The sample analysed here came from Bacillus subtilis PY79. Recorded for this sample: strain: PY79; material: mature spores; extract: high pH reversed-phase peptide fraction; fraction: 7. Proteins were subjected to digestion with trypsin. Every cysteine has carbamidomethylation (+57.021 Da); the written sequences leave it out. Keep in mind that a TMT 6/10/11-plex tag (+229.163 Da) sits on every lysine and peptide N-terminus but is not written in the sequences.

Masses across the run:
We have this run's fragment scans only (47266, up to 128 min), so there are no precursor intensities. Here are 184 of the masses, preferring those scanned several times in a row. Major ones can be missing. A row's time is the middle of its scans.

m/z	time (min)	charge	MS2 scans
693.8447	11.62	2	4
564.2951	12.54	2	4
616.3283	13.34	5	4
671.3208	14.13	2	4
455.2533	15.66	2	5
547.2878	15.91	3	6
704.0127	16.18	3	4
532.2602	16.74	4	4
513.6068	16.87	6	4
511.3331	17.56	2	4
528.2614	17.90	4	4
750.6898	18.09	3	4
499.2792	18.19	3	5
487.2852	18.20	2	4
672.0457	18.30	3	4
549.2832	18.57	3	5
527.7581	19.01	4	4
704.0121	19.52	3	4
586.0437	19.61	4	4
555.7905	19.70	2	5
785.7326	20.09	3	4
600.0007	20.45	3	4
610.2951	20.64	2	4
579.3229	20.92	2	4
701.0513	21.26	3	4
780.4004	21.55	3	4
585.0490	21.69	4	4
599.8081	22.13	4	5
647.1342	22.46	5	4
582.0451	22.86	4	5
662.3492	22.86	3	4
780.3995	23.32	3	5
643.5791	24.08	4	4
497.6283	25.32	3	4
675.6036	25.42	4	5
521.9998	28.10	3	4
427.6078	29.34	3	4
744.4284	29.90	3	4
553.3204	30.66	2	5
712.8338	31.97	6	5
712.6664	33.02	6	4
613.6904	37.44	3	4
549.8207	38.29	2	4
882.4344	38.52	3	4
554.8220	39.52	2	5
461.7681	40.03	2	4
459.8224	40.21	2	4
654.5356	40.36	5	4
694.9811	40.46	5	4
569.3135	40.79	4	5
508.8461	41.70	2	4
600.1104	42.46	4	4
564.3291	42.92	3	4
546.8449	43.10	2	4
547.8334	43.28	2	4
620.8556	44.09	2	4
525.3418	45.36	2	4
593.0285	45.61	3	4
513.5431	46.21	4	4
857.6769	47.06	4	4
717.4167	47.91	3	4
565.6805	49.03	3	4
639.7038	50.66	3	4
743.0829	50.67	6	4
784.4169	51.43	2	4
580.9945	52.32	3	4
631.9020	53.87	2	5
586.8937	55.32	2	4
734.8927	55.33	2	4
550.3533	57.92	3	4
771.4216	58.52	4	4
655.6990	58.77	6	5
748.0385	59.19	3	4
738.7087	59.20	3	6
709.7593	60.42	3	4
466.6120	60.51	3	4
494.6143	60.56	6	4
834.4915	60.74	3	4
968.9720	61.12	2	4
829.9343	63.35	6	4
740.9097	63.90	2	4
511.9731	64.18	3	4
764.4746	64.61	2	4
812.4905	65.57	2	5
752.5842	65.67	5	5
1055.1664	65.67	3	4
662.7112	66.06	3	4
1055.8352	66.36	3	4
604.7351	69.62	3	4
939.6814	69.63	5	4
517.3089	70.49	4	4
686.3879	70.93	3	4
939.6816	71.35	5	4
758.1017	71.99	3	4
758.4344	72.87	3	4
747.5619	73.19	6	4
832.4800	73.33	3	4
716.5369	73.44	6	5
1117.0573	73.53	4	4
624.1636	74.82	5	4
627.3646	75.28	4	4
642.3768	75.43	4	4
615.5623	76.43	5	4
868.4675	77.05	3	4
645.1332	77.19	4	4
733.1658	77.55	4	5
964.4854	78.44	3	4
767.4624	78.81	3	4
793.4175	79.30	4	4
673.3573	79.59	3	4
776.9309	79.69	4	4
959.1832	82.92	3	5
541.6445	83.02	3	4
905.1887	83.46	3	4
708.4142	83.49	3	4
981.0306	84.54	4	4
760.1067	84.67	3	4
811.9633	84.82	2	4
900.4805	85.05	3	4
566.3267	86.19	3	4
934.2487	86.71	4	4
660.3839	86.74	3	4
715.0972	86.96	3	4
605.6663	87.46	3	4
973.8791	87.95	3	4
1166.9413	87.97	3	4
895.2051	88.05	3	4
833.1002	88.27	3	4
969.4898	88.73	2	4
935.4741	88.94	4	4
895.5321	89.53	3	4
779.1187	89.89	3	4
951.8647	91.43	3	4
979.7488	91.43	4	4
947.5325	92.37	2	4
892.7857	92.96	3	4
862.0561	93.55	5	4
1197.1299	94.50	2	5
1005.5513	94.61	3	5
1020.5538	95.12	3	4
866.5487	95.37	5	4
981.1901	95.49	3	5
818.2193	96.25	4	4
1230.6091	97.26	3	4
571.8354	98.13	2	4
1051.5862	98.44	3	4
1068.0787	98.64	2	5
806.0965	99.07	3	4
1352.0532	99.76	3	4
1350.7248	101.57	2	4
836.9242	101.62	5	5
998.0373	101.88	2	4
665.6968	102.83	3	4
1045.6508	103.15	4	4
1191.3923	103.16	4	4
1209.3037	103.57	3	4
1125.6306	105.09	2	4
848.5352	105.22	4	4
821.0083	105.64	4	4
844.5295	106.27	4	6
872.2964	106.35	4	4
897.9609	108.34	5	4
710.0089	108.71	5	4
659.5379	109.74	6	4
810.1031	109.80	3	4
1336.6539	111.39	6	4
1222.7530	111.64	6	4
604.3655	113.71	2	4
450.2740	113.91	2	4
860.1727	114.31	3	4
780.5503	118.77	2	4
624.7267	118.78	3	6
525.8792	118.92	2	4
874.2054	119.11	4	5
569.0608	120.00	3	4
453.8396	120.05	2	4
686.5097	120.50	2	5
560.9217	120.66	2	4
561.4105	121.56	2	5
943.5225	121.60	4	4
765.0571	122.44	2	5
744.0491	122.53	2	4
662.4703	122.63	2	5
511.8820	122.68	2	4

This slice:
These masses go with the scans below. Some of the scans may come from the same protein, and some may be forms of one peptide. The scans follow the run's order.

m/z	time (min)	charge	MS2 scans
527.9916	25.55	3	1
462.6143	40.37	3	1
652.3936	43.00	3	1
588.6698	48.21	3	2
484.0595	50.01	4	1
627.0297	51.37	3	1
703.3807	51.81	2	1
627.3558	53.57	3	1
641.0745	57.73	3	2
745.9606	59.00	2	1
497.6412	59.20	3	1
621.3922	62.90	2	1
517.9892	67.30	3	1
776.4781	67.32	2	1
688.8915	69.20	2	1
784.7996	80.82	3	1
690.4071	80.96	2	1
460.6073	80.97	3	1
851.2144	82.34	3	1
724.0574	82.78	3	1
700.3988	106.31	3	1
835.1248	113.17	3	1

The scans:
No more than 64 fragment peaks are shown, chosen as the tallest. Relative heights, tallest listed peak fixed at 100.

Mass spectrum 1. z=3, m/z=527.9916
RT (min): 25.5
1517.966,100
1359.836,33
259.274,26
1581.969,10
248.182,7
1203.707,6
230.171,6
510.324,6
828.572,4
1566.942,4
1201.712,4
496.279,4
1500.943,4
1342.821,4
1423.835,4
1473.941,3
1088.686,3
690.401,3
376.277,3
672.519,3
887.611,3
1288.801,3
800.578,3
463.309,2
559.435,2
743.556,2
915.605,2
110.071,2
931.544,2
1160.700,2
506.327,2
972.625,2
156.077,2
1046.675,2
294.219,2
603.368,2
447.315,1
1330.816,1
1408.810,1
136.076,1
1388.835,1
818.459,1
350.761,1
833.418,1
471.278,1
Interpretation: KLQSGM(ox)SK
Reliability: fairly confident, 90%
Source protein: Oxygen-independent coproporphyrinogen-III oxidase-like protein HemZ (hemZ, Q796V8)
Annotated peaks: 230.171 -> tag ion; 294.219 -> b1++; 350.761 -> b2++; 376.277 -> y1; 463.309 -> y2; 559.435 -> a1; 603.368 -> y4-CH4SO; 672.519 -> a2; 690.401 -> y5-CH4SO; 800.578 -> a3; 818.459 -> y6-CH4SO; 828.572 -> b3; 887.611 -> a4; 915.605 -> b4; 931.544 -> y7-CH4SO; 972.625 -> b5; 1581.969 -> precursor

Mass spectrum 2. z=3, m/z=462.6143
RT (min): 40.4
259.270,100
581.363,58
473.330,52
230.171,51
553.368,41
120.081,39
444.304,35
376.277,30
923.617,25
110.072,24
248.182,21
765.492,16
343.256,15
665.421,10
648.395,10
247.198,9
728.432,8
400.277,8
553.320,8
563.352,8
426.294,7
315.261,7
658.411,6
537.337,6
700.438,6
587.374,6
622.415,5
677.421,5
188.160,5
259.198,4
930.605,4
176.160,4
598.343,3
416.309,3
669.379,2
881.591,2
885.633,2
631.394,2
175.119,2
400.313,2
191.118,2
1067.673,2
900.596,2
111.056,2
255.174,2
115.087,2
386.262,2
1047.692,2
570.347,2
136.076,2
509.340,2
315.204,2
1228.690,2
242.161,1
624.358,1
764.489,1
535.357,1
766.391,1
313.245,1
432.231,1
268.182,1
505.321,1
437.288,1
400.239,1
Interpretation: ITHFANPK
Reliability: confident, 99%
Source protein: Oxygen-independent coproporphyrinogen-III oxidase-like protein HemZ (hemZ, Q796V8)
Annotated peaks: 110.072 -> imm. H; 120.081 -> imm. F; 230.171 -> tag ion; 315.261 -> a1; 343.256 -> b1; 376.277 -> y1; 400.239 -> b5++; 416.309 -> a2; 426.294 -> b2-H2O; 444.304 -> b2; 473.330 -> y2; 553.368 -> a3; 563.352 -> b3-H2O; 570.347 -> y3-NH3; 581.363 -> b3; 587.374 -> y3; 658.411 -> y4; 700.438 -> a4; 728.432 -> b4

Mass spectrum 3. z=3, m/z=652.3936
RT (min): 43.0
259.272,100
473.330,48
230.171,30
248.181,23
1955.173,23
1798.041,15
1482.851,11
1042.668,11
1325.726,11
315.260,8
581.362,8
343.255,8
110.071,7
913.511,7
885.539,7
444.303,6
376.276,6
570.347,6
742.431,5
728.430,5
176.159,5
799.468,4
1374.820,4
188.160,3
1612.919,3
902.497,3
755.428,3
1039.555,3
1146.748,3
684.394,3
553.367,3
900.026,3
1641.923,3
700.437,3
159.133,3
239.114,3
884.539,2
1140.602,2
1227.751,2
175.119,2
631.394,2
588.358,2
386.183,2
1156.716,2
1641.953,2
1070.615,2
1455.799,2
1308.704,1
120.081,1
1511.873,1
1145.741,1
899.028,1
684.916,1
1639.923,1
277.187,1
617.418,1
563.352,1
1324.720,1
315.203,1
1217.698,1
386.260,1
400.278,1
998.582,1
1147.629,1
Relative to scan 2, this peptide measures about 569.34 Da heavier. Recurring here: scan 2's b1, b2, b3, b4, y1 and y2. Shifted by that mass: that scan's y3 to 1156.716 (y6 here), y4 to 1227.751 (y7 here).
Interpretation: ITHFANPKDPK
Reliability: confident, 99%
Source protein: Oxygen-independent coproporphyrinogen-III oxidase-like protein HemZ (hemZ, Q796V8)
Annotated peaks: 110.071 -> imm. H; 120.081 -> imm. F; 230.171 -> tag ion; 315.260 -> a1; 343.255 -> b1; 376.276 -> y1; 386.183 -> internal THF; 444.303 -> b2; 473.330 -> y2; 553.367 -> a3; 563.352 -> b3-H2O; 570.347 -> y3-H2O; 581.362 -> b3; 588.358 -> y3; 684.394 -> internal NPKD; 700.437 -> a4; 728.430 -> b4; 799.468 -> b5; 913.511 -> b6; 1042.668 -> y5; 1156.716 -> y6; 1227.751 -> y7; 1374.820 -> y8; 1482.851 -> b9; 1511.873 -> y9; 1612.919 -> y10; 1955.173 -> precursor

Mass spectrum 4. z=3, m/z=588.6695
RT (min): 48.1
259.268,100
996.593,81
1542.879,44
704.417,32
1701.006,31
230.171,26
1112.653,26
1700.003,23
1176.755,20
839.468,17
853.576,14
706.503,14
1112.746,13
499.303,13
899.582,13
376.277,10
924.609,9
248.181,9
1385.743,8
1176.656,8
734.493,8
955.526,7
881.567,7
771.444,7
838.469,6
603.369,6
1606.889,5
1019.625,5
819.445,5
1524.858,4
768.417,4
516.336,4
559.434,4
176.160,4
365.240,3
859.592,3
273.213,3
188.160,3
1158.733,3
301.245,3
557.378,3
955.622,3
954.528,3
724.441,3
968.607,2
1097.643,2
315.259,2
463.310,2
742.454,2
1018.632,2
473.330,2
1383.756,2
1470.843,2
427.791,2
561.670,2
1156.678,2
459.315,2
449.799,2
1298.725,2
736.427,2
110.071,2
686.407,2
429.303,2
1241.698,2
Interpretation: KFFN(deam)TSGM(ox)K
Reliability: confident, 99%
Source protein: Uncharacterized protein YusI (yusI, O32175)
Annotated peaks: 230.171 -> tag ion; 376.277 -> y1; 459.315 -> y2-CH4SO; 516.336 -> y3-CH4SO; 559.434 -> a1; 603.369 -> y4-CH4SO; 704.417 -> y5-CH4SO; 706.503 -> a2; 734.493 -> b2; 768.417 -> y5; 819.445 -> y6-CH4SO; 853.576 -> a3; 881.567 -> b3; 996.593 -> b4; 1097.643 -> b5; 1241.698 -> b7

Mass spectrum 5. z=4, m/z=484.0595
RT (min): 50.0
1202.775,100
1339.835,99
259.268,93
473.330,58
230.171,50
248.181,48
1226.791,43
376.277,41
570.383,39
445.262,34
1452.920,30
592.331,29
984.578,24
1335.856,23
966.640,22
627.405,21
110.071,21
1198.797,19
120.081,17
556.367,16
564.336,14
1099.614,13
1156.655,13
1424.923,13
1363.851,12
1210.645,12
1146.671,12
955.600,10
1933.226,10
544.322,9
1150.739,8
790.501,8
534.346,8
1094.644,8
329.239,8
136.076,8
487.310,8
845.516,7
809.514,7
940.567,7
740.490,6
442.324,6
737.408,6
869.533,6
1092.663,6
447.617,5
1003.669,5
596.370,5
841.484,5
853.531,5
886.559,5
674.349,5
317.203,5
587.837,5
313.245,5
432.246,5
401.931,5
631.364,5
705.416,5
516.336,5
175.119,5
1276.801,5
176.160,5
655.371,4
Interpretation: VLNAIEKHPPK
Reliability: confident, 99%
Source protein: Putative amidohydrolase YtcJ (ytcJ, O34355)
Annotated peaks: 110.071 -> imm. H; 230.171 -> tag ion; 329.239 -> b1; 376.277 -> y1; 442.324 -> b2; 473.330 -> y2; 556.367 -> b3; 570.383 -> y3; 627.405 -> b4; 740.490 -> b5; 869.533 -> b6; 1198.797 -> a7; 1226.791 -> b7; 1335.856 -> a8; 1363.851 -> b8; 1933.226 -> precursor

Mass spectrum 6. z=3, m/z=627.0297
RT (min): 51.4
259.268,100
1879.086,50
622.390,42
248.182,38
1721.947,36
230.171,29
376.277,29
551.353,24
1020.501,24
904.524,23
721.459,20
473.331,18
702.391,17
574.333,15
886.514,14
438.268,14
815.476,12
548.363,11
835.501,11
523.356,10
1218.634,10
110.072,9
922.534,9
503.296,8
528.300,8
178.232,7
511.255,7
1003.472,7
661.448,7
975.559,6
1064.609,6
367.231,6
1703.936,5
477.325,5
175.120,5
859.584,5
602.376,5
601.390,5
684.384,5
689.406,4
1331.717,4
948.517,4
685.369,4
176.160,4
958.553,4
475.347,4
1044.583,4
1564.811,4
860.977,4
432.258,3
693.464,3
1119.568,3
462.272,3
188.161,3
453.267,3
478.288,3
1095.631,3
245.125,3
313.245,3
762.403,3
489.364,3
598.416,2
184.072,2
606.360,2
Interpretation: HAIAVNSAALQAAGISR
Reliability: confident, 99%
Source protein: Putative amidohydrolase YtcJ (ytcJ, O34355)
Annotated peaks: 110.072 -> imm. H; 175.120 -> y1; 230.171 -> tag ion; 245.125 -> y2-NH3; 367.231 -> b1; 432.258 -> y4; 438.268 -> b2; 503.296 -> y5; 523.356 -> a3; 551.353 -> b3; 574.333 -> y6; 622.390 -> b4; 684.384 -> y7-H2O; 685.369 -> y7-NH3; 693.464 -> a5; 702.391 -> y7; 721.459 -> b5; 815.476 -> y8; 835.501 -> b6; 886.514 -> y9; 904.524 -> b7-H2O; 922.534 -> b7; 975.559 -> b8-H2O; 1044.583 -> y11; 1064.609 -> b9; 1879.086 -> precursor

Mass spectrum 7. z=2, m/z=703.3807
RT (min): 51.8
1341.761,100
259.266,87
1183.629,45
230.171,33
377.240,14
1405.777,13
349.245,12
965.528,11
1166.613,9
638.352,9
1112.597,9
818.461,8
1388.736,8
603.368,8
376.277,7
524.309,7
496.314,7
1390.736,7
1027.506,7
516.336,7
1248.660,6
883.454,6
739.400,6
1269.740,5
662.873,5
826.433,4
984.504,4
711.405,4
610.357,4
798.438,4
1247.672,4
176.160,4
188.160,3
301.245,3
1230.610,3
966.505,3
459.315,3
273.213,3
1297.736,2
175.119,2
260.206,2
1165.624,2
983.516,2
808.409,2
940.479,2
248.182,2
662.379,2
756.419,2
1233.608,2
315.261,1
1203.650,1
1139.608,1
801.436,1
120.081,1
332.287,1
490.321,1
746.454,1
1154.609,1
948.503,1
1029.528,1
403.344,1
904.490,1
Compared with scan 4, this peptide measures about 358.24 Da lighter. The peaks in common include that scan's y1. Moved by the same mass: that scan's b4 to 638.352 (b3 here), b5 to 739.400 (b4 here), b7 to 883.454 (b6 here).
Interpretation: FFNTSGM(ox)K
Reliability: confident, 99%
Source protein: Uncharacterized protein YusI (yusI, O32175)
Annotated peaks: 120.081 -> imm. F; 230.171 -> tag ion; 349.245 -> a1; 376.277 -> y1; 377.240 -> b1; 459.315 -> y2-CH4SO; 496.314 -> a2; 516.336 -> y3-CH4SO; 524.309 -> b2; 603.368 -> y4-CH4SO; 610.357 -> a3; 638.352 -> b3; 711.405 -> a4; 739.400 -> b4; 798.438 -> a5; 818.461 -> y6-CH4SO; 826.433 -> b5; 883.454 -> b6; 965.528 -> y7-CH4SO; 1029.528 -> y7

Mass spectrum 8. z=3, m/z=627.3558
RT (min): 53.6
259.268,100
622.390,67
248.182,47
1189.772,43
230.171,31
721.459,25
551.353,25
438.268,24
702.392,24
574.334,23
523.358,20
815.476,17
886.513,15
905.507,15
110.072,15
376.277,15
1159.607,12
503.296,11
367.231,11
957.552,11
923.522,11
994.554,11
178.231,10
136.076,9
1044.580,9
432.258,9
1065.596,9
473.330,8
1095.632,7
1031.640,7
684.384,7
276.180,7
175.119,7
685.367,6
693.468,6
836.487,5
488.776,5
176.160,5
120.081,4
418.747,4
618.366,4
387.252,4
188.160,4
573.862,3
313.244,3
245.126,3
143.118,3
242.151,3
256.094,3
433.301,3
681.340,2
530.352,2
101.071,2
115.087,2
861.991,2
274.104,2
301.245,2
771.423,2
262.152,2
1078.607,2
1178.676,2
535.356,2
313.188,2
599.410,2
Against scan 6, the neutral mass is about 0.98 Da heavier. Shared peaks include scan 6's y1, y4, y5, y6, y7, y8, y9 and y11. Moved by the same mass: that scan's b6 to 836.487, b7 to 923.522, b9 to 1065.596.
Interpretation: HAIAVN(deam)SAALQAAGISR
Reliability: confident, 99%
Source protein: Putative amidohydrolase YtcJ (ytcJ, O34355)
Annotated peaks: 101.071 -> imm. Q; 110.072 -> imm. H; 175.119 -> y1; 230.171 -> tag ion; 242.151 -> internal LQ; 245.126 -> y2-NH3; 256.094 -> internal N(deam)SA-H2O; 262.152 -> y2; 274.104 -> internal N(deam)SA; 276.180 -> b3++; 313.188 -> internal ALQ; 367.231 -> b1; 418.747 -> b6++; 432.258 -> y4; 438.268 -> b2; 488.776 -> b8-H2O++; 503.296 -> y5; 523.358 -> a3; 551.353 -> b3; 574.334 -> y6; 622.390 -> b4; 684.384 -> y7-H2O; 685.367 -> y7-NH3; 693.468 -> a5; 702.392 -> y7; 721.459 -> b5; 815.476 -> y8; 836.487 -> b6; 886.513 -> y9; 905.507 -> b7-H2O; 923.522 -> b7; 957.552 -> y10; 994.554 -> b8; 1044.580 -> y11; 1065.596 -> b9; 1159.607 -> y12; 1178.676 -> b10

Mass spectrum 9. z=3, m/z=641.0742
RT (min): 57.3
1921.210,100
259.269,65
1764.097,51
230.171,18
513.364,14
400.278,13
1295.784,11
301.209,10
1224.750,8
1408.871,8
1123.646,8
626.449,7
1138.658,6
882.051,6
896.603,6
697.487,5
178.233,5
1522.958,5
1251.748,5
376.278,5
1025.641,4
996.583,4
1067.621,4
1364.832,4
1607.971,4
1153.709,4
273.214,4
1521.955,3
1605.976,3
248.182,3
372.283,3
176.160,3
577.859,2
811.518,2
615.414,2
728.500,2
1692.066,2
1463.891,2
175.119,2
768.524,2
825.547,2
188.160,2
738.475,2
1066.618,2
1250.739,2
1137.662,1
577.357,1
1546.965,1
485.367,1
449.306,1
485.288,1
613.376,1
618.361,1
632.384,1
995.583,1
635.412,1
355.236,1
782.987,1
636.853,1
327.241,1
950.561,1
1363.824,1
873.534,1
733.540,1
Interpretation: AVIIAAGAEYKK
Reliability: confident, 99%
Source protein: Thioredoxin reductase (trxB, P80880)
Annotated peaks: 230.171 -> tag ion; 273.214 -> a1; 301.209 -> b1; 372.283 -> a2; 376.278 -> y1; 400.278 -> b2; 485.367 -> a3; 513.364 -> b3; 577.357 -> y6++; 626.449 -> b4; 697.487 -> b5; 733.540 -> y2; 768.524 -> b6; 825.547 -> b7; 896.603 -> y3; 1025.641 -> y4; 1153.709 -> y6; 1224.750 -> y7; 1295.784 -> y8; 1408.871 -> y9; 1521.955 -> y10; 1522.958 -> y10 isotope

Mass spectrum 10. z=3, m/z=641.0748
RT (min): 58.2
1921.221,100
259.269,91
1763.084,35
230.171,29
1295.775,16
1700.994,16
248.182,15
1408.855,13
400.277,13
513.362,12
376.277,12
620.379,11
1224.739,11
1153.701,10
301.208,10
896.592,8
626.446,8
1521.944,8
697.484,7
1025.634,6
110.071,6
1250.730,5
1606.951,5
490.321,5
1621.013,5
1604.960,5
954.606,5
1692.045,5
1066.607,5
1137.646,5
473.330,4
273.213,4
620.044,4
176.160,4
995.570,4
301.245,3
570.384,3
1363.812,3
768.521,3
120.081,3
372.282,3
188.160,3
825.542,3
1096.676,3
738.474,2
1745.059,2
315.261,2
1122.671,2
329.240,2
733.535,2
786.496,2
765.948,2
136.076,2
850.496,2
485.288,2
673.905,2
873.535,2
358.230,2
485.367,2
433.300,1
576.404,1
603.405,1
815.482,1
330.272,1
Same precursor as scan 9. Shared peaks include scan 9's b7, y1, y2, y6, y7, y8, y9 and y10.
Interpretation: AVIIAAGAEYKK
Reliability: confident, 99%
Source protein: Thioredoxin reductase (trxB, P80880)
Annotated peaks: 136.076 -> imm. Y; 230.171 -> tag ion; 273.213 -> a1; 301.208 -> b1; 372.282 -> a2; 376.277 -> y1; 400.277 -> b2; 485.367 -> a3; 513.362 -> b3; 626.446 -> b4; 697.484 -> b5; 733.535 -> y2; 768.521 -> b6; 825.542 -> b7; 1096.676 -> y5; 1153.701 -> y6; 1224.739 -> y7; 1295.775 -> y8; 1408.855 -> y9; 1521.944 -> y10; 1621.013 -> y11; 1921.221 -> precursor

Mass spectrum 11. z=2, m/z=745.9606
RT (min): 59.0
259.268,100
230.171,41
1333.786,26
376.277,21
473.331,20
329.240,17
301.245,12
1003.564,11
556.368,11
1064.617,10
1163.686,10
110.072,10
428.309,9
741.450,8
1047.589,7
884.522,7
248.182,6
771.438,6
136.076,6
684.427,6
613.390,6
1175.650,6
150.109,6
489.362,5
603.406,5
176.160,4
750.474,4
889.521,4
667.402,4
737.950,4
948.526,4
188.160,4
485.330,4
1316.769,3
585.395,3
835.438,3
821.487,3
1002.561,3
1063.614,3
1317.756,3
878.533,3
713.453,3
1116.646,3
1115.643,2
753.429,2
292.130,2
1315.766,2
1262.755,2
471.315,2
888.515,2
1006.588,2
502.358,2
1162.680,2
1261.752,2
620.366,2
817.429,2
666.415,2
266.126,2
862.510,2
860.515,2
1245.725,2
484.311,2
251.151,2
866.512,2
Interpretation: VVGQQFNIK
Reliability: confident, 99%
Source protein: Chromosomal replication initiator protein DnaA (dnaA, P05648)
Annotated peaks: 230.171 -> tag ion; 301.245 -> a1; 329.240 -> b1; 376.277 -> y1; 428.309 -> b2; 485.330 -> b3; 489.362 -> y2; 585.395 -> y3-H2O; 603.406 -> y3; 613.390 -> b4; 713.453 -> a5; 741.450 -> b5; 750.474 -> y4; 878.533 -> y5; 888.515 -> b6; 1002.561 -> b7; 1006.588 -> y6; 1063.614 -> y7; 1115.643 -> b8; 1116.646 -> b8 isotope; 1162.680 -> y8

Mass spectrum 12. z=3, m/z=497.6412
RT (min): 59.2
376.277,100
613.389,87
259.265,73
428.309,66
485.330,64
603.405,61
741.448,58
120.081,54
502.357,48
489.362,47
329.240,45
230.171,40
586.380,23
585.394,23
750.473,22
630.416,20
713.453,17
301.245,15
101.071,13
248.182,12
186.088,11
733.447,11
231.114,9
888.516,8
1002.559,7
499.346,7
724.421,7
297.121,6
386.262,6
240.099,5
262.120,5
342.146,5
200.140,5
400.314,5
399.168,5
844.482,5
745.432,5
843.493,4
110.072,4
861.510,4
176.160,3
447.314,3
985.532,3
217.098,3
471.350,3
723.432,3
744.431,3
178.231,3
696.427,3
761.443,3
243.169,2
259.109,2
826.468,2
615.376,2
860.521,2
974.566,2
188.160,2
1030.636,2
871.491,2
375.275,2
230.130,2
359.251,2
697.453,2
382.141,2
Same neutral mass as scan 11, in a different charge state and at about the same time. Recurring here: scan 11's b4, b5, b6, b7, y1, y2, y3 and y4.
Interpretation: VVGQQFNIK
Reliability: confident, 99%
Source protein: Chromosomal replication initiator protein DnaA (dnaA, P05648)
Annotated peaks: 101.071 -> imm. Q; 120.081 -> imm. F; 186.088 -> internal GQ; 230.171 -> tag ion; 262.120 -> internal FN; 301.245 -> a1; 329.240 -> b1; 359.251 -> y1-NH3; 376.277 -> y1; 400.314 -> a2; 428.309 -> b2; 471.350 -> y2-H2O; 485.330 -> b3; 489.362 -> y2; 585.394 -> y3-H2O; 586.380 -> y3-NH3; 603.405 -> y3; 613.389 -> b4; 713.453 -> a5; 723.432 -> b5-H2O; 724.421 -> b5-NH3; 733.447 -> y4-NH3; 741.448 -> b5; 750.473 -> y4; 860.521 -> a6; 861.510 -> y5-NH3; 871.491 -> b6-NH3; 888.516 -> b6; 974.566 -> a7; 985.532 -> b7-NH3; 1002.559 -> b7

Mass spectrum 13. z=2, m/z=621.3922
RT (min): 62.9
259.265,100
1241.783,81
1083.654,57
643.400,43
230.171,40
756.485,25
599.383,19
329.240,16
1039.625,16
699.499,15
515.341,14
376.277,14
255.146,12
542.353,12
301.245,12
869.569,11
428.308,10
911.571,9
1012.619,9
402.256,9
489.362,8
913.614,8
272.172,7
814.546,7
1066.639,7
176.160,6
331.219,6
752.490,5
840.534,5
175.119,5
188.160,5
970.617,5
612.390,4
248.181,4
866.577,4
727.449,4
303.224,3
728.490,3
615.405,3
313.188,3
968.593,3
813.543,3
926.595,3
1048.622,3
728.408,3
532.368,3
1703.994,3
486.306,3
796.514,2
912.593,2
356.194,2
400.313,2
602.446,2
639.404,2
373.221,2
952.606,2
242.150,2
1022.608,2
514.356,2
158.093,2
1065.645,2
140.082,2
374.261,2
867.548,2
Interpretation: TALQILTPR
Reliability: confident, 99%
Source protein: UPF0316 protein YebE (yebE, O34624)
Annotated peaks: 158.093 -> y1-NH3; 175.119 -> y1; 230.171 -> tag ion; 255.146 -> y2-NH3; 272.172 -> y2; 303.224 -> a1; 313.188 -> internal ALQ; 331.219 -> b1; 356.194 -> y3-NH3; 373.221 -> y3; 374.261 -> a2; 402.256 -> b2; 486.306 -> y4; 515.341 -> b3; 612.390 -> precursor-H2O++; 615.405 -> a4; 643.400 -> b4; 727.449 -> y6; 728.490 -> a5; 756.485 -> b5; 840.534 -> y7; 869.569 -> b6; 911.571 -> y8; 952.606 -> b7-H2O; 970.617 -> b7; 1241.783 -> precursor

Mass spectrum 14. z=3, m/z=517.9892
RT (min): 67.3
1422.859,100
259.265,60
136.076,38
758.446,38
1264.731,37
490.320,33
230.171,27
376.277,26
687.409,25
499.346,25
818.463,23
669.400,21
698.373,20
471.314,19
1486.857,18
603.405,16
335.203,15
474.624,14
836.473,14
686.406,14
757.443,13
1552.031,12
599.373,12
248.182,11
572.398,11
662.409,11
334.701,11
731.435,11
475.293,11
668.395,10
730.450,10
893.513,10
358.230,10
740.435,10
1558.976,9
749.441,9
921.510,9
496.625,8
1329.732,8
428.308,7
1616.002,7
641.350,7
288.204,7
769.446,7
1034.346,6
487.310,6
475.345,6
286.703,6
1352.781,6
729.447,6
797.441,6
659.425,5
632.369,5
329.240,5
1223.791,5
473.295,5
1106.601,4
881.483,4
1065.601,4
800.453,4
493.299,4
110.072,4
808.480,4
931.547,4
Interpretation: VVAYSSLINK
Reliability: confident, 99%
Source protein: Chromosomal replication initiator protein DnaA (dnaA, P05648)
Annotated peaks: 136.076 -> imm. Y; 230.171 -> tag ion; 329.240 -> b1; 376.277 -> y1; 428.308 -> b2; 473.295 -> y2-NH3; 490.320 -> y2; 499.346 -> b3; 603.405 -> y3; 662.409 -> b4; 731.435 -> b5-H2O; 749.441 -> b5; 808.480 -> a6; 818.463 -> b6-H2O; 836.473 -> b6; 931.547 -> b7-H2O

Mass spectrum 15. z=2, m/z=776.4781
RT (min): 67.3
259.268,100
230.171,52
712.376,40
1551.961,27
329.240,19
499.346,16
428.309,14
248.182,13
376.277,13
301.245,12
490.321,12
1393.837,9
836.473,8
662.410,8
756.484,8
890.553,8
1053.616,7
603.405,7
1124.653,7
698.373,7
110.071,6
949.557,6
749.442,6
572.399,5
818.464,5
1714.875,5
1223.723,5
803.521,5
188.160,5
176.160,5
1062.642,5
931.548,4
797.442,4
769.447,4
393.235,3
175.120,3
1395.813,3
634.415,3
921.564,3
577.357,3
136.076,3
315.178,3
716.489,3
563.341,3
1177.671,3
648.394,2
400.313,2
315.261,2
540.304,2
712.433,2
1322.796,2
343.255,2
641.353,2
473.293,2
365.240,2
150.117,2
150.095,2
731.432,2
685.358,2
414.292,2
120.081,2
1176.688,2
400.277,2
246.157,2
Same neutral mass as scan 14, in a different charge state and at about the same time. Shared peaks include scan 14's b2, b3, b4, b5, b6, y1, y2 and y3.
Interpretation: VVAYSSLINK
Reliability: confident, 99%
Source protein: Chromosomal replication initiator protein DnaA (dnaA, P05648)
Annotated peaks: 136.076 -> imm. Y; 230.171 -> tag ion; 301.245 -> a1; 329.240 -> b1; 376.277 -> y1; 400.313 -> a2; 428.309 -> b2; 473.293 -> y2-NH3; 490.321 -> y2; 499.346 -> b3; 603.405 -> y3; 634.415 -> a4; 662.410 -> b4; 716.489 -> y4; 731.432 -> b5-H2O; 749.442 -> b5; 803.521 -> y5; 818.464 -> b6-H2O; 836.473 -> b6; 890.553 -> y6; 921.564 -> a7; 931.548 -> b7-H2O; 949.557 -> b7; 1053.616 -> y7; 1062.642 -> b8; 1124.653 -> y8; 1176.688 -> b9; 1223.723 -> y9; 1551.961 -> precursor
Probable co-eluting peptide: YFTGVPSPVK/2 at m/z 776.96, with 540.304 -> b2; 572.399 -> y3; 641.353 -> b3; 698.373 -> b4; 756.484 -> y5; 797.442 -> b5

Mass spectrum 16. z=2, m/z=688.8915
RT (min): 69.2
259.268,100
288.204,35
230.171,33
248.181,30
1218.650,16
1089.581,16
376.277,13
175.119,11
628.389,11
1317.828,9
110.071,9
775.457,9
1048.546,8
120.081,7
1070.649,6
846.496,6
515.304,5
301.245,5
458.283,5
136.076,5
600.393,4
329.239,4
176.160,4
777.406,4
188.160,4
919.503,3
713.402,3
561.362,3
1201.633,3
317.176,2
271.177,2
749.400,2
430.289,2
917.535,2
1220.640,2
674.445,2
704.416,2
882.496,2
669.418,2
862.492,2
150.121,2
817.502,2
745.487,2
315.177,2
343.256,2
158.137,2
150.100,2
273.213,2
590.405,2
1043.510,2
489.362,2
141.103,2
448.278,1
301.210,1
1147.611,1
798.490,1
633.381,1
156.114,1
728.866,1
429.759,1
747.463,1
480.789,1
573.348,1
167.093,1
Interpretation: VEGIFAAGDIR
Reliability: confident, 99%
Source protein: Thioredoxin reductase (trxB, P80880)
Annotated peaks: 120.081 -> imm. F; 175.119 -> y1; 230.171 -> tag ion; 271.177 -> y2-NH3; 288.204 -> y2; 301.245 -> a1; 329.239 -> b1; 430.289 -> a2; 458.283 -> b2; 515.304 -> b3; 600.393 -> a4; 628.389 -> b4; 747.463 -> a5; 749.400 -> y7; 775.457 -> b5; 846.496 -> b6; 917.535 -> b7; 919.503 -> y9; 1048.546 -> y10; 1089.581 -> b9

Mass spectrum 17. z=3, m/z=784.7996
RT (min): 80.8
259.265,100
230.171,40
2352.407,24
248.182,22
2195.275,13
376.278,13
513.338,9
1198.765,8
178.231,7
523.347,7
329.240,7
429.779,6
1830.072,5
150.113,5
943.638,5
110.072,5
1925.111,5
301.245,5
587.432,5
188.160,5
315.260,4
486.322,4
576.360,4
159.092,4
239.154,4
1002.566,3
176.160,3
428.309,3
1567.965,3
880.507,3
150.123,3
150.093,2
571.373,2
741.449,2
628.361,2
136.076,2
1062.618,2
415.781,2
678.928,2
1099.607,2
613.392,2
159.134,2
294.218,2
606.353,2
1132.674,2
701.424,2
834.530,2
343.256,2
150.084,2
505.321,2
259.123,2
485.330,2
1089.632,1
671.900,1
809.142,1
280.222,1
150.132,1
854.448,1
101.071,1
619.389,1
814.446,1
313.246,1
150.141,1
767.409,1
Relative to scan 11, this peptide measures about 861.47 Da heavier. Recurring here: that scan's b1, b2, b3, b4, b5, b7 and y1. Shifted by that mass: that scan's y7 to 1925.111 (y12 here).
Interpretation: VVGQQFNIKLEDFK
Reliability: confident, 99%
Source protein: Chromosomal replication initiator protein DnaA (dnaA, P05648)
Annotated peaks: 101.071 -> imm. Q; 230.171 -> tag ion; 301.245 -> a1; 329.240 -> b1; 376.278 -> y1; 428.309 -> b2; 485.330 -> b3; 523.347 -> y2; 613.392 -> b4; 619.389 -> y6++; 741.449 -> b5; 767.409 -> y4; 880.507 -> y5; 1002.566 -> b7; 1567.965 -> b10-H2O; 1830.072 -> b12; 1925.111 -> y12; 2352.407 -> precursor

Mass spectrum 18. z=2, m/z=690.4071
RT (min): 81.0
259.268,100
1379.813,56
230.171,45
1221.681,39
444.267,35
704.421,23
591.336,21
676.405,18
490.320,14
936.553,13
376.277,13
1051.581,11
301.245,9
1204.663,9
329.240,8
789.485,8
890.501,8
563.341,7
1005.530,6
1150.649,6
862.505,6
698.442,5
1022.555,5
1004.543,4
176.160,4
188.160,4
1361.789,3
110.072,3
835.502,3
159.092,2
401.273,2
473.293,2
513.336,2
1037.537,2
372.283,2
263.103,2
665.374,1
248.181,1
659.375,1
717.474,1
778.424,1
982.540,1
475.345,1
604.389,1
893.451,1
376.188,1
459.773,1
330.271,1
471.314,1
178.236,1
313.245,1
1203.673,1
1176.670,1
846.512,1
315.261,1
Interpretation: VDFLWNK
Reliability: confident, 99%
Source protein: Thioredoxin reductase (trxB, P80880)
Annotated peaks: 159.092 -> imm. W; 230.171 -> tag ion; 301.245 -> a1; 329.240 -> b1; 376.188 -> internal DFL; 376.277 -> y1; 444.267 -> b2; 473.293 -> y2-NH3; 490.320 -> y2; 563.341 -> a3; 591.336 -> b3; 659.375 -> y3-NH3; 676.405 -> y3; 704.421 -> b4; 789.485 -> y4; 862.505 -> a5; 890.501 -> b5; 936.553 -> y5; 1004.543 -> b6; 1051.581 -> y6; 1379.813 -> precursor

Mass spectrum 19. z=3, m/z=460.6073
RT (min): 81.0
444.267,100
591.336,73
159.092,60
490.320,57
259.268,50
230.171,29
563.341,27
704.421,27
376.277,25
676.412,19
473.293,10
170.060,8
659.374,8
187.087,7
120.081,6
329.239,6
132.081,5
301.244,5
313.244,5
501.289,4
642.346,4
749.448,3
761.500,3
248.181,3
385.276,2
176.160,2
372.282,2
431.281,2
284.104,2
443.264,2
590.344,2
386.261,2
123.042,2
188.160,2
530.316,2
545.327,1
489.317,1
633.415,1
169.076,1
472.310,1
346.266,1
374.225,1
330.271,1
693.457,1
Same neutral mass as scan 18, in a different charge state and at about the same time. Recurring here: scan 18's b1, b2, b3, b4, y1 and y2.
Interpretation: VDFLWNK
Reliability: confident, 99%
Source protein: Thioredoxin reductase (trxB, P80880)
Annotated peaks: 120.081 -> imm. F; 159.092 -> imm. W; 230.171 -> tag ion; 301.244 -> a1; 329.239 -> b1; 376.277 -> y1; 444.267 -> b2; 472.310 -> y2-H2O; 473.293 -> y2-NH3; 490.320 -> y2; 563.341 -> a3; 591.336 -> b3; 659.374 -> y3-NH3; 704.421 -> b4

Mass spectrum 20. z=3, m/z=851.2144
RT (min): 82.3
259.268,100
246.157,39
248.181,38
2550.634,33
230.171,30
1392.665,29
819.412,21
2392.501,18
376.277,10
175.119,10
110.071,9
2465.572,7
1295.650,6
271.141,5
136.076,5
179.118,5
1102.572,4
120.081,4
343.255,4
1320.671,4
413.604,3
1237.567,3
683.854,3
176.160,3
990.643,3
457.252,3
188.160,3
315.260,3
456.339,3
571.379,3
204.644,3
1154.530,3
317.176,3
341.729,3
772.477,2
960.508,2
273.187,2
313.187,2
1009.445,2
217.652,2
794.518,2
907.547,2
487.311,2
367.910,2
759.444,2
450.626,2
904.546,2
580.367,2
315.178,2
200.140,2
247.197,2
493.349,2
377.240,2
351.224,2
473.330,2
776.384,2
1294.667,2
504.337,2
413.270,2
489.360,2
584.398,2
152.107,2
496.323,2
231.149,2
Interpretation: unidentified

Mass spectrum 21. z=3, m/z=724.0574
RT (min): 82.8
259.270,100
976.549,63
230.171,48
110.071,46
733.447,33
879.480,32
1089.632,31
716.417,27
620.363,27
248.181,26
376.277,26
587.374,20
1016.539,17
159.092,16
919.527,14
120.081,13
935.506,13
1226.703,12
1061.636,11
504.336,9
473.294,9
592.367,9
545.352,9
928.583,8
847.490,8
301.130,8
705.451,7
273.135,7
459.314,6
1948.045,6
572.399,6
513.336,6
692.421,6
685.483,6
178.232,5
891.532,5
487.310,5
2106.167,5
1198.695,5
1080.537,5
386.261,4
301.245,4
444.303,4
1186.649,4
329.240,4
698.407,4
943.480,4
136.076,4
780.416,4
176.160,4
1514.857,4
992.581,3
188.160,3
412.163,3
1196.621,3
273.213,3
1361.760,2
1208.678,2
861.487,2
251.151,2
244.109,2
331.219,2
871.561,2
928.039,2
Interpretation: VGSFLWGLHYEM(ox)QK with an M+1 precursor
Reliability: confident, 99%
Source protein: Oxygen-independent coproporphyrinogen-III oxidase-like protein HemZ (hemZ, Q796V8)
Annotated peaks: 110.071 -> imm. H; 120.081 -> imm. F; 136.076 -> imm. Y; 159.092 -> imm. W; 230.171 -> tag ion; 244.109 -> internal WG; 251.151 -> internal LH; 273.135 -> internal HY-CO; 301.130 -> internal HY; 301.245 -> a1; 329.240 -> b1; 376.277 -> y1; 386.261 -> b2; 473.294 -> b3; 487.310 -> y2-NH3; 504.336 -> y2; 587.374 -> y3-CH4SO; 592.367 -> a4; 620.363 -> b4; 705.451 -> a5; 716.417 -> y4-CH4SO; 733.447 -> b5; 780.416 -> y4; 879.480 -> y5-CH4SO; 891.532 -> a6; 919.527 -> b6; 943.480 -> y5; 976.549 -> b7; 1016.539 -> y6-CH4SO; 1061.636 -> a8; 1080.537 -> y6; 1089.632 -> b8; 1186.649 -> y8-CH4SO; 1198.695 -> a9; 1208.678 -> b9-H2O; 1226.703 -> b9

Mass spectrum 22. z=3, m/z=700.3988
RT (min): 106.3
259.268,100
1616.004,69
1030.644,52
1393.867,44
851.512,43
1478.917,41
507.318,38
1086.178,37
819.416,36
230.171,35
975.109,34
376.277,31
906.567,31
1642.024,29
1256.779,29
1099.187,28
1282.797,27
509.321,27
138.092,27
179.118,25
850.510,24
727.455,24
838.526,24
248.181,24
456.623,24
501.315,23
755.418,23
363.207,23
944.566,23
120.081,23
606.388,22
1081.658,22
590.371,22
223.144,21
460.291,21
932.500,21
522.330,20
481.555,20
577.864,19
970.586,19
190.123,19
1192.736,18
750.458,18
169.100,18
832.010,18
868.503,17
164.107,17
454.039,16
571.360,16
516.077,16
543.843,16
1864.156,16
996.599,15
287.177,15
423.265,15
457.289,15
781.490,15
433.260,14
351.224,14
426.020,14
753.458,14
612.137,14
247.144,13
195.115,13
Interpretation: no reliable match

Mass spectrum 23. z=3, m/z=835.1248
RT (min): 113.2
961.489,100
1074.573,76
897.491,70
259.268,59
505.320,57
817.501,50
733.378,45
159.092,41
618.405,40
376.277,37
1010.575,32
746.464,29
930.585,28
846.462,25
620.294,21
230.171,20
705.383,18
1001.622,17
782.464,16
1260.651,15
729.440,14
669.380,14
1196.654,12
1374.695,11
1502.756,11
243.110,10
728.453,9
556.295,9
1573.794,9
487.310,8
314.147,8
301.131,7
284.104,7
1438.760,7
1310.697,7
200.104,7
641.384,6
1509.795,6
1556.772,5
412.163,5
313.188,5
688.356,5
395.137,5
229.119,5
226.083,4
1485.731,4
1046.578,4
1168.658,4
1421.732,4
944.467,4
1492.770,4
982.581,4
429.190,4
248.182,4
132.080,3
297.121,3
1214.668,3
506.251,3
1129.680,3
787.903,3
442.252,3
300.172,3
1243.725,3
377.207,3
Interpretation: M(ox)ENILDLWNQALAQIEK
Reliability: confident, 99%
Source protein: Chromosomal replication initiator protein DnaA (dnaA, P05648)
Annotated peaks: 159.092 -> imm. W; 200.104 -> internal QA; 229.119 -> internal LD; 230.171 -> tag ion; 243.110 -> internal NQ; 300.172 -> internal LW; 301.131 -> internal WN; 313.188 -> internal QAL; 314.147 -> internal NQA; 376.277 -> y1; 377.207 -> b1; 429.190 -> internal WNQ; 442.252 -> b2-CH4SO; 487.310 -> y2-H2O; 505.320 -> y2; 506.251 -> b2; 556.295 -> b3-CH4SO; 618.405 -> y3; 620.294 -> b3; 669.380 -> b4-CH4SO; 705.383 -> a4; 728.453 -> y4-H2O; 729.440 -> y4-NH3; 733.378 -> b4; 746.464 -> y4; 782.464 -> b5-CH4SO; 817.501 -> y5; 846.462 -> b5; 897.491 -> b6-CH4SO; 930.585 -> y6; 944.467 -> b6-NH3; 961.489 -> b6; 1001.622 -> y7; 1010.575 -> b7-CH4SO; 1046.578 -> a7; 1074.573 -> b7; 1129.680 -> y8; 1196.654 -> b8-CH4SO; 1243.725 -> y9; 1260.651 -> b8; 1310.697 -> b9-CH4SO; 1374.695 -> b9; 1438.760 -> b10-CH4SO; 1485.731 -> b10-NH3; 1502.756 -> b10; 1509.795 -> b11-CH4SO; 1556.772 -> b11-NH3; 1573.794 -> b11

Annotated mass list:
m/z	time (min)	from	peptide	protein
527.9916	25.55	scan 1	KLQSGM(ox)SK	hemZ
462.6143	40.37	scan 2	ITHFANPK	hemZ
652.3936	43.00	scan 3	ITHFANPKDPK	hemZ
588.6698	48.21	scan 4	KFFN(deam)TSGM(ox)K	yusI
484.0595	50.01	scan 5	VLNAIEKHPPK	ytcJ
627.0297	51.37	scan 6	HAIAVNSAALQAAGISR	ytcJ
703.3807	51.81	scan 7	FFNTSGM(ox)K	yusI
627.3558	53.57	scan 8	HAIAVN(deam)SAALQAAGISR	ytcJ
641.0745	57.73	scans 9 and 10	AVIIAAGAEYKK	trxB
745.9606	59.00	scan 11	VVGQQFNIK	dnaA
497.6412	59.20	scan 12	VVGQQFNIK	dnaA
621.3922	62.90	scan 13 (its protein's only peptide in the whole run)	TALQILTPR	yebE (rests on one peptide)
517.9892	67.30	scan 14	VVAYSSLINK	dnaA
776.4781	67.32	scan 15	VVAYSSLINK	dnaA
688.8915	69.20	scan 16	VEGIFAAGDIR	trxB
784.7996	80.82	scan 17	VVGQQFNIKLEDFK	dnaA
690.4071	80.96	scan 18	VDFLWNK	trxB
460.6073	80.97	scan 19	VDFLWNK	trxB
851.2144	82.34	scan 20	unknown	-
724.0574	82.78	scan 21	VGSFLWGLHYEM(ox)QK with an M+1 precursor	hemZ
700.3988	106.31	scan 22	unknown	-
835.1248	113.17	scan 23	M(ox)ENILDLWNQALAQIEK	dnaA

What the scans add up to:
- Scans 1, 2, 3 and 21: 4 peptides of Oxygen-independent coproporphyrinogen-III oxidase-like protein HemZ (hemZ, Q796V8). These scans cover residues 122-129, 201-214 and 463-473 of its 501 residues.
- Scans 4 and 7: 2 peptides of Uncharacterized protein YusI (yusI, O32175). These scans cover residues 56-64 of its 118 residues.
- Scans 5, 6 and 8: 2 peptides of Putative amidohydrolase YtcJ (ytcJ, O34355). These scans cover residues 145-161 and 344-354 of its 529 residues.
- Scans 9, 10, 16, 18 and 19: 3 peptides of Thioredoxin reductase (trxB, P80880). These scans cover residues 107-118, 196-202 and 270-280 of its 316 residues.
- Scans 11, 12, 14, 15, 17 and 23: 4 peptides of Chromosomal replication initiator protein DnaA (dnaA, P05648). These scans cover residues 1-17, 322-331 and 362-375 of its 446 residues.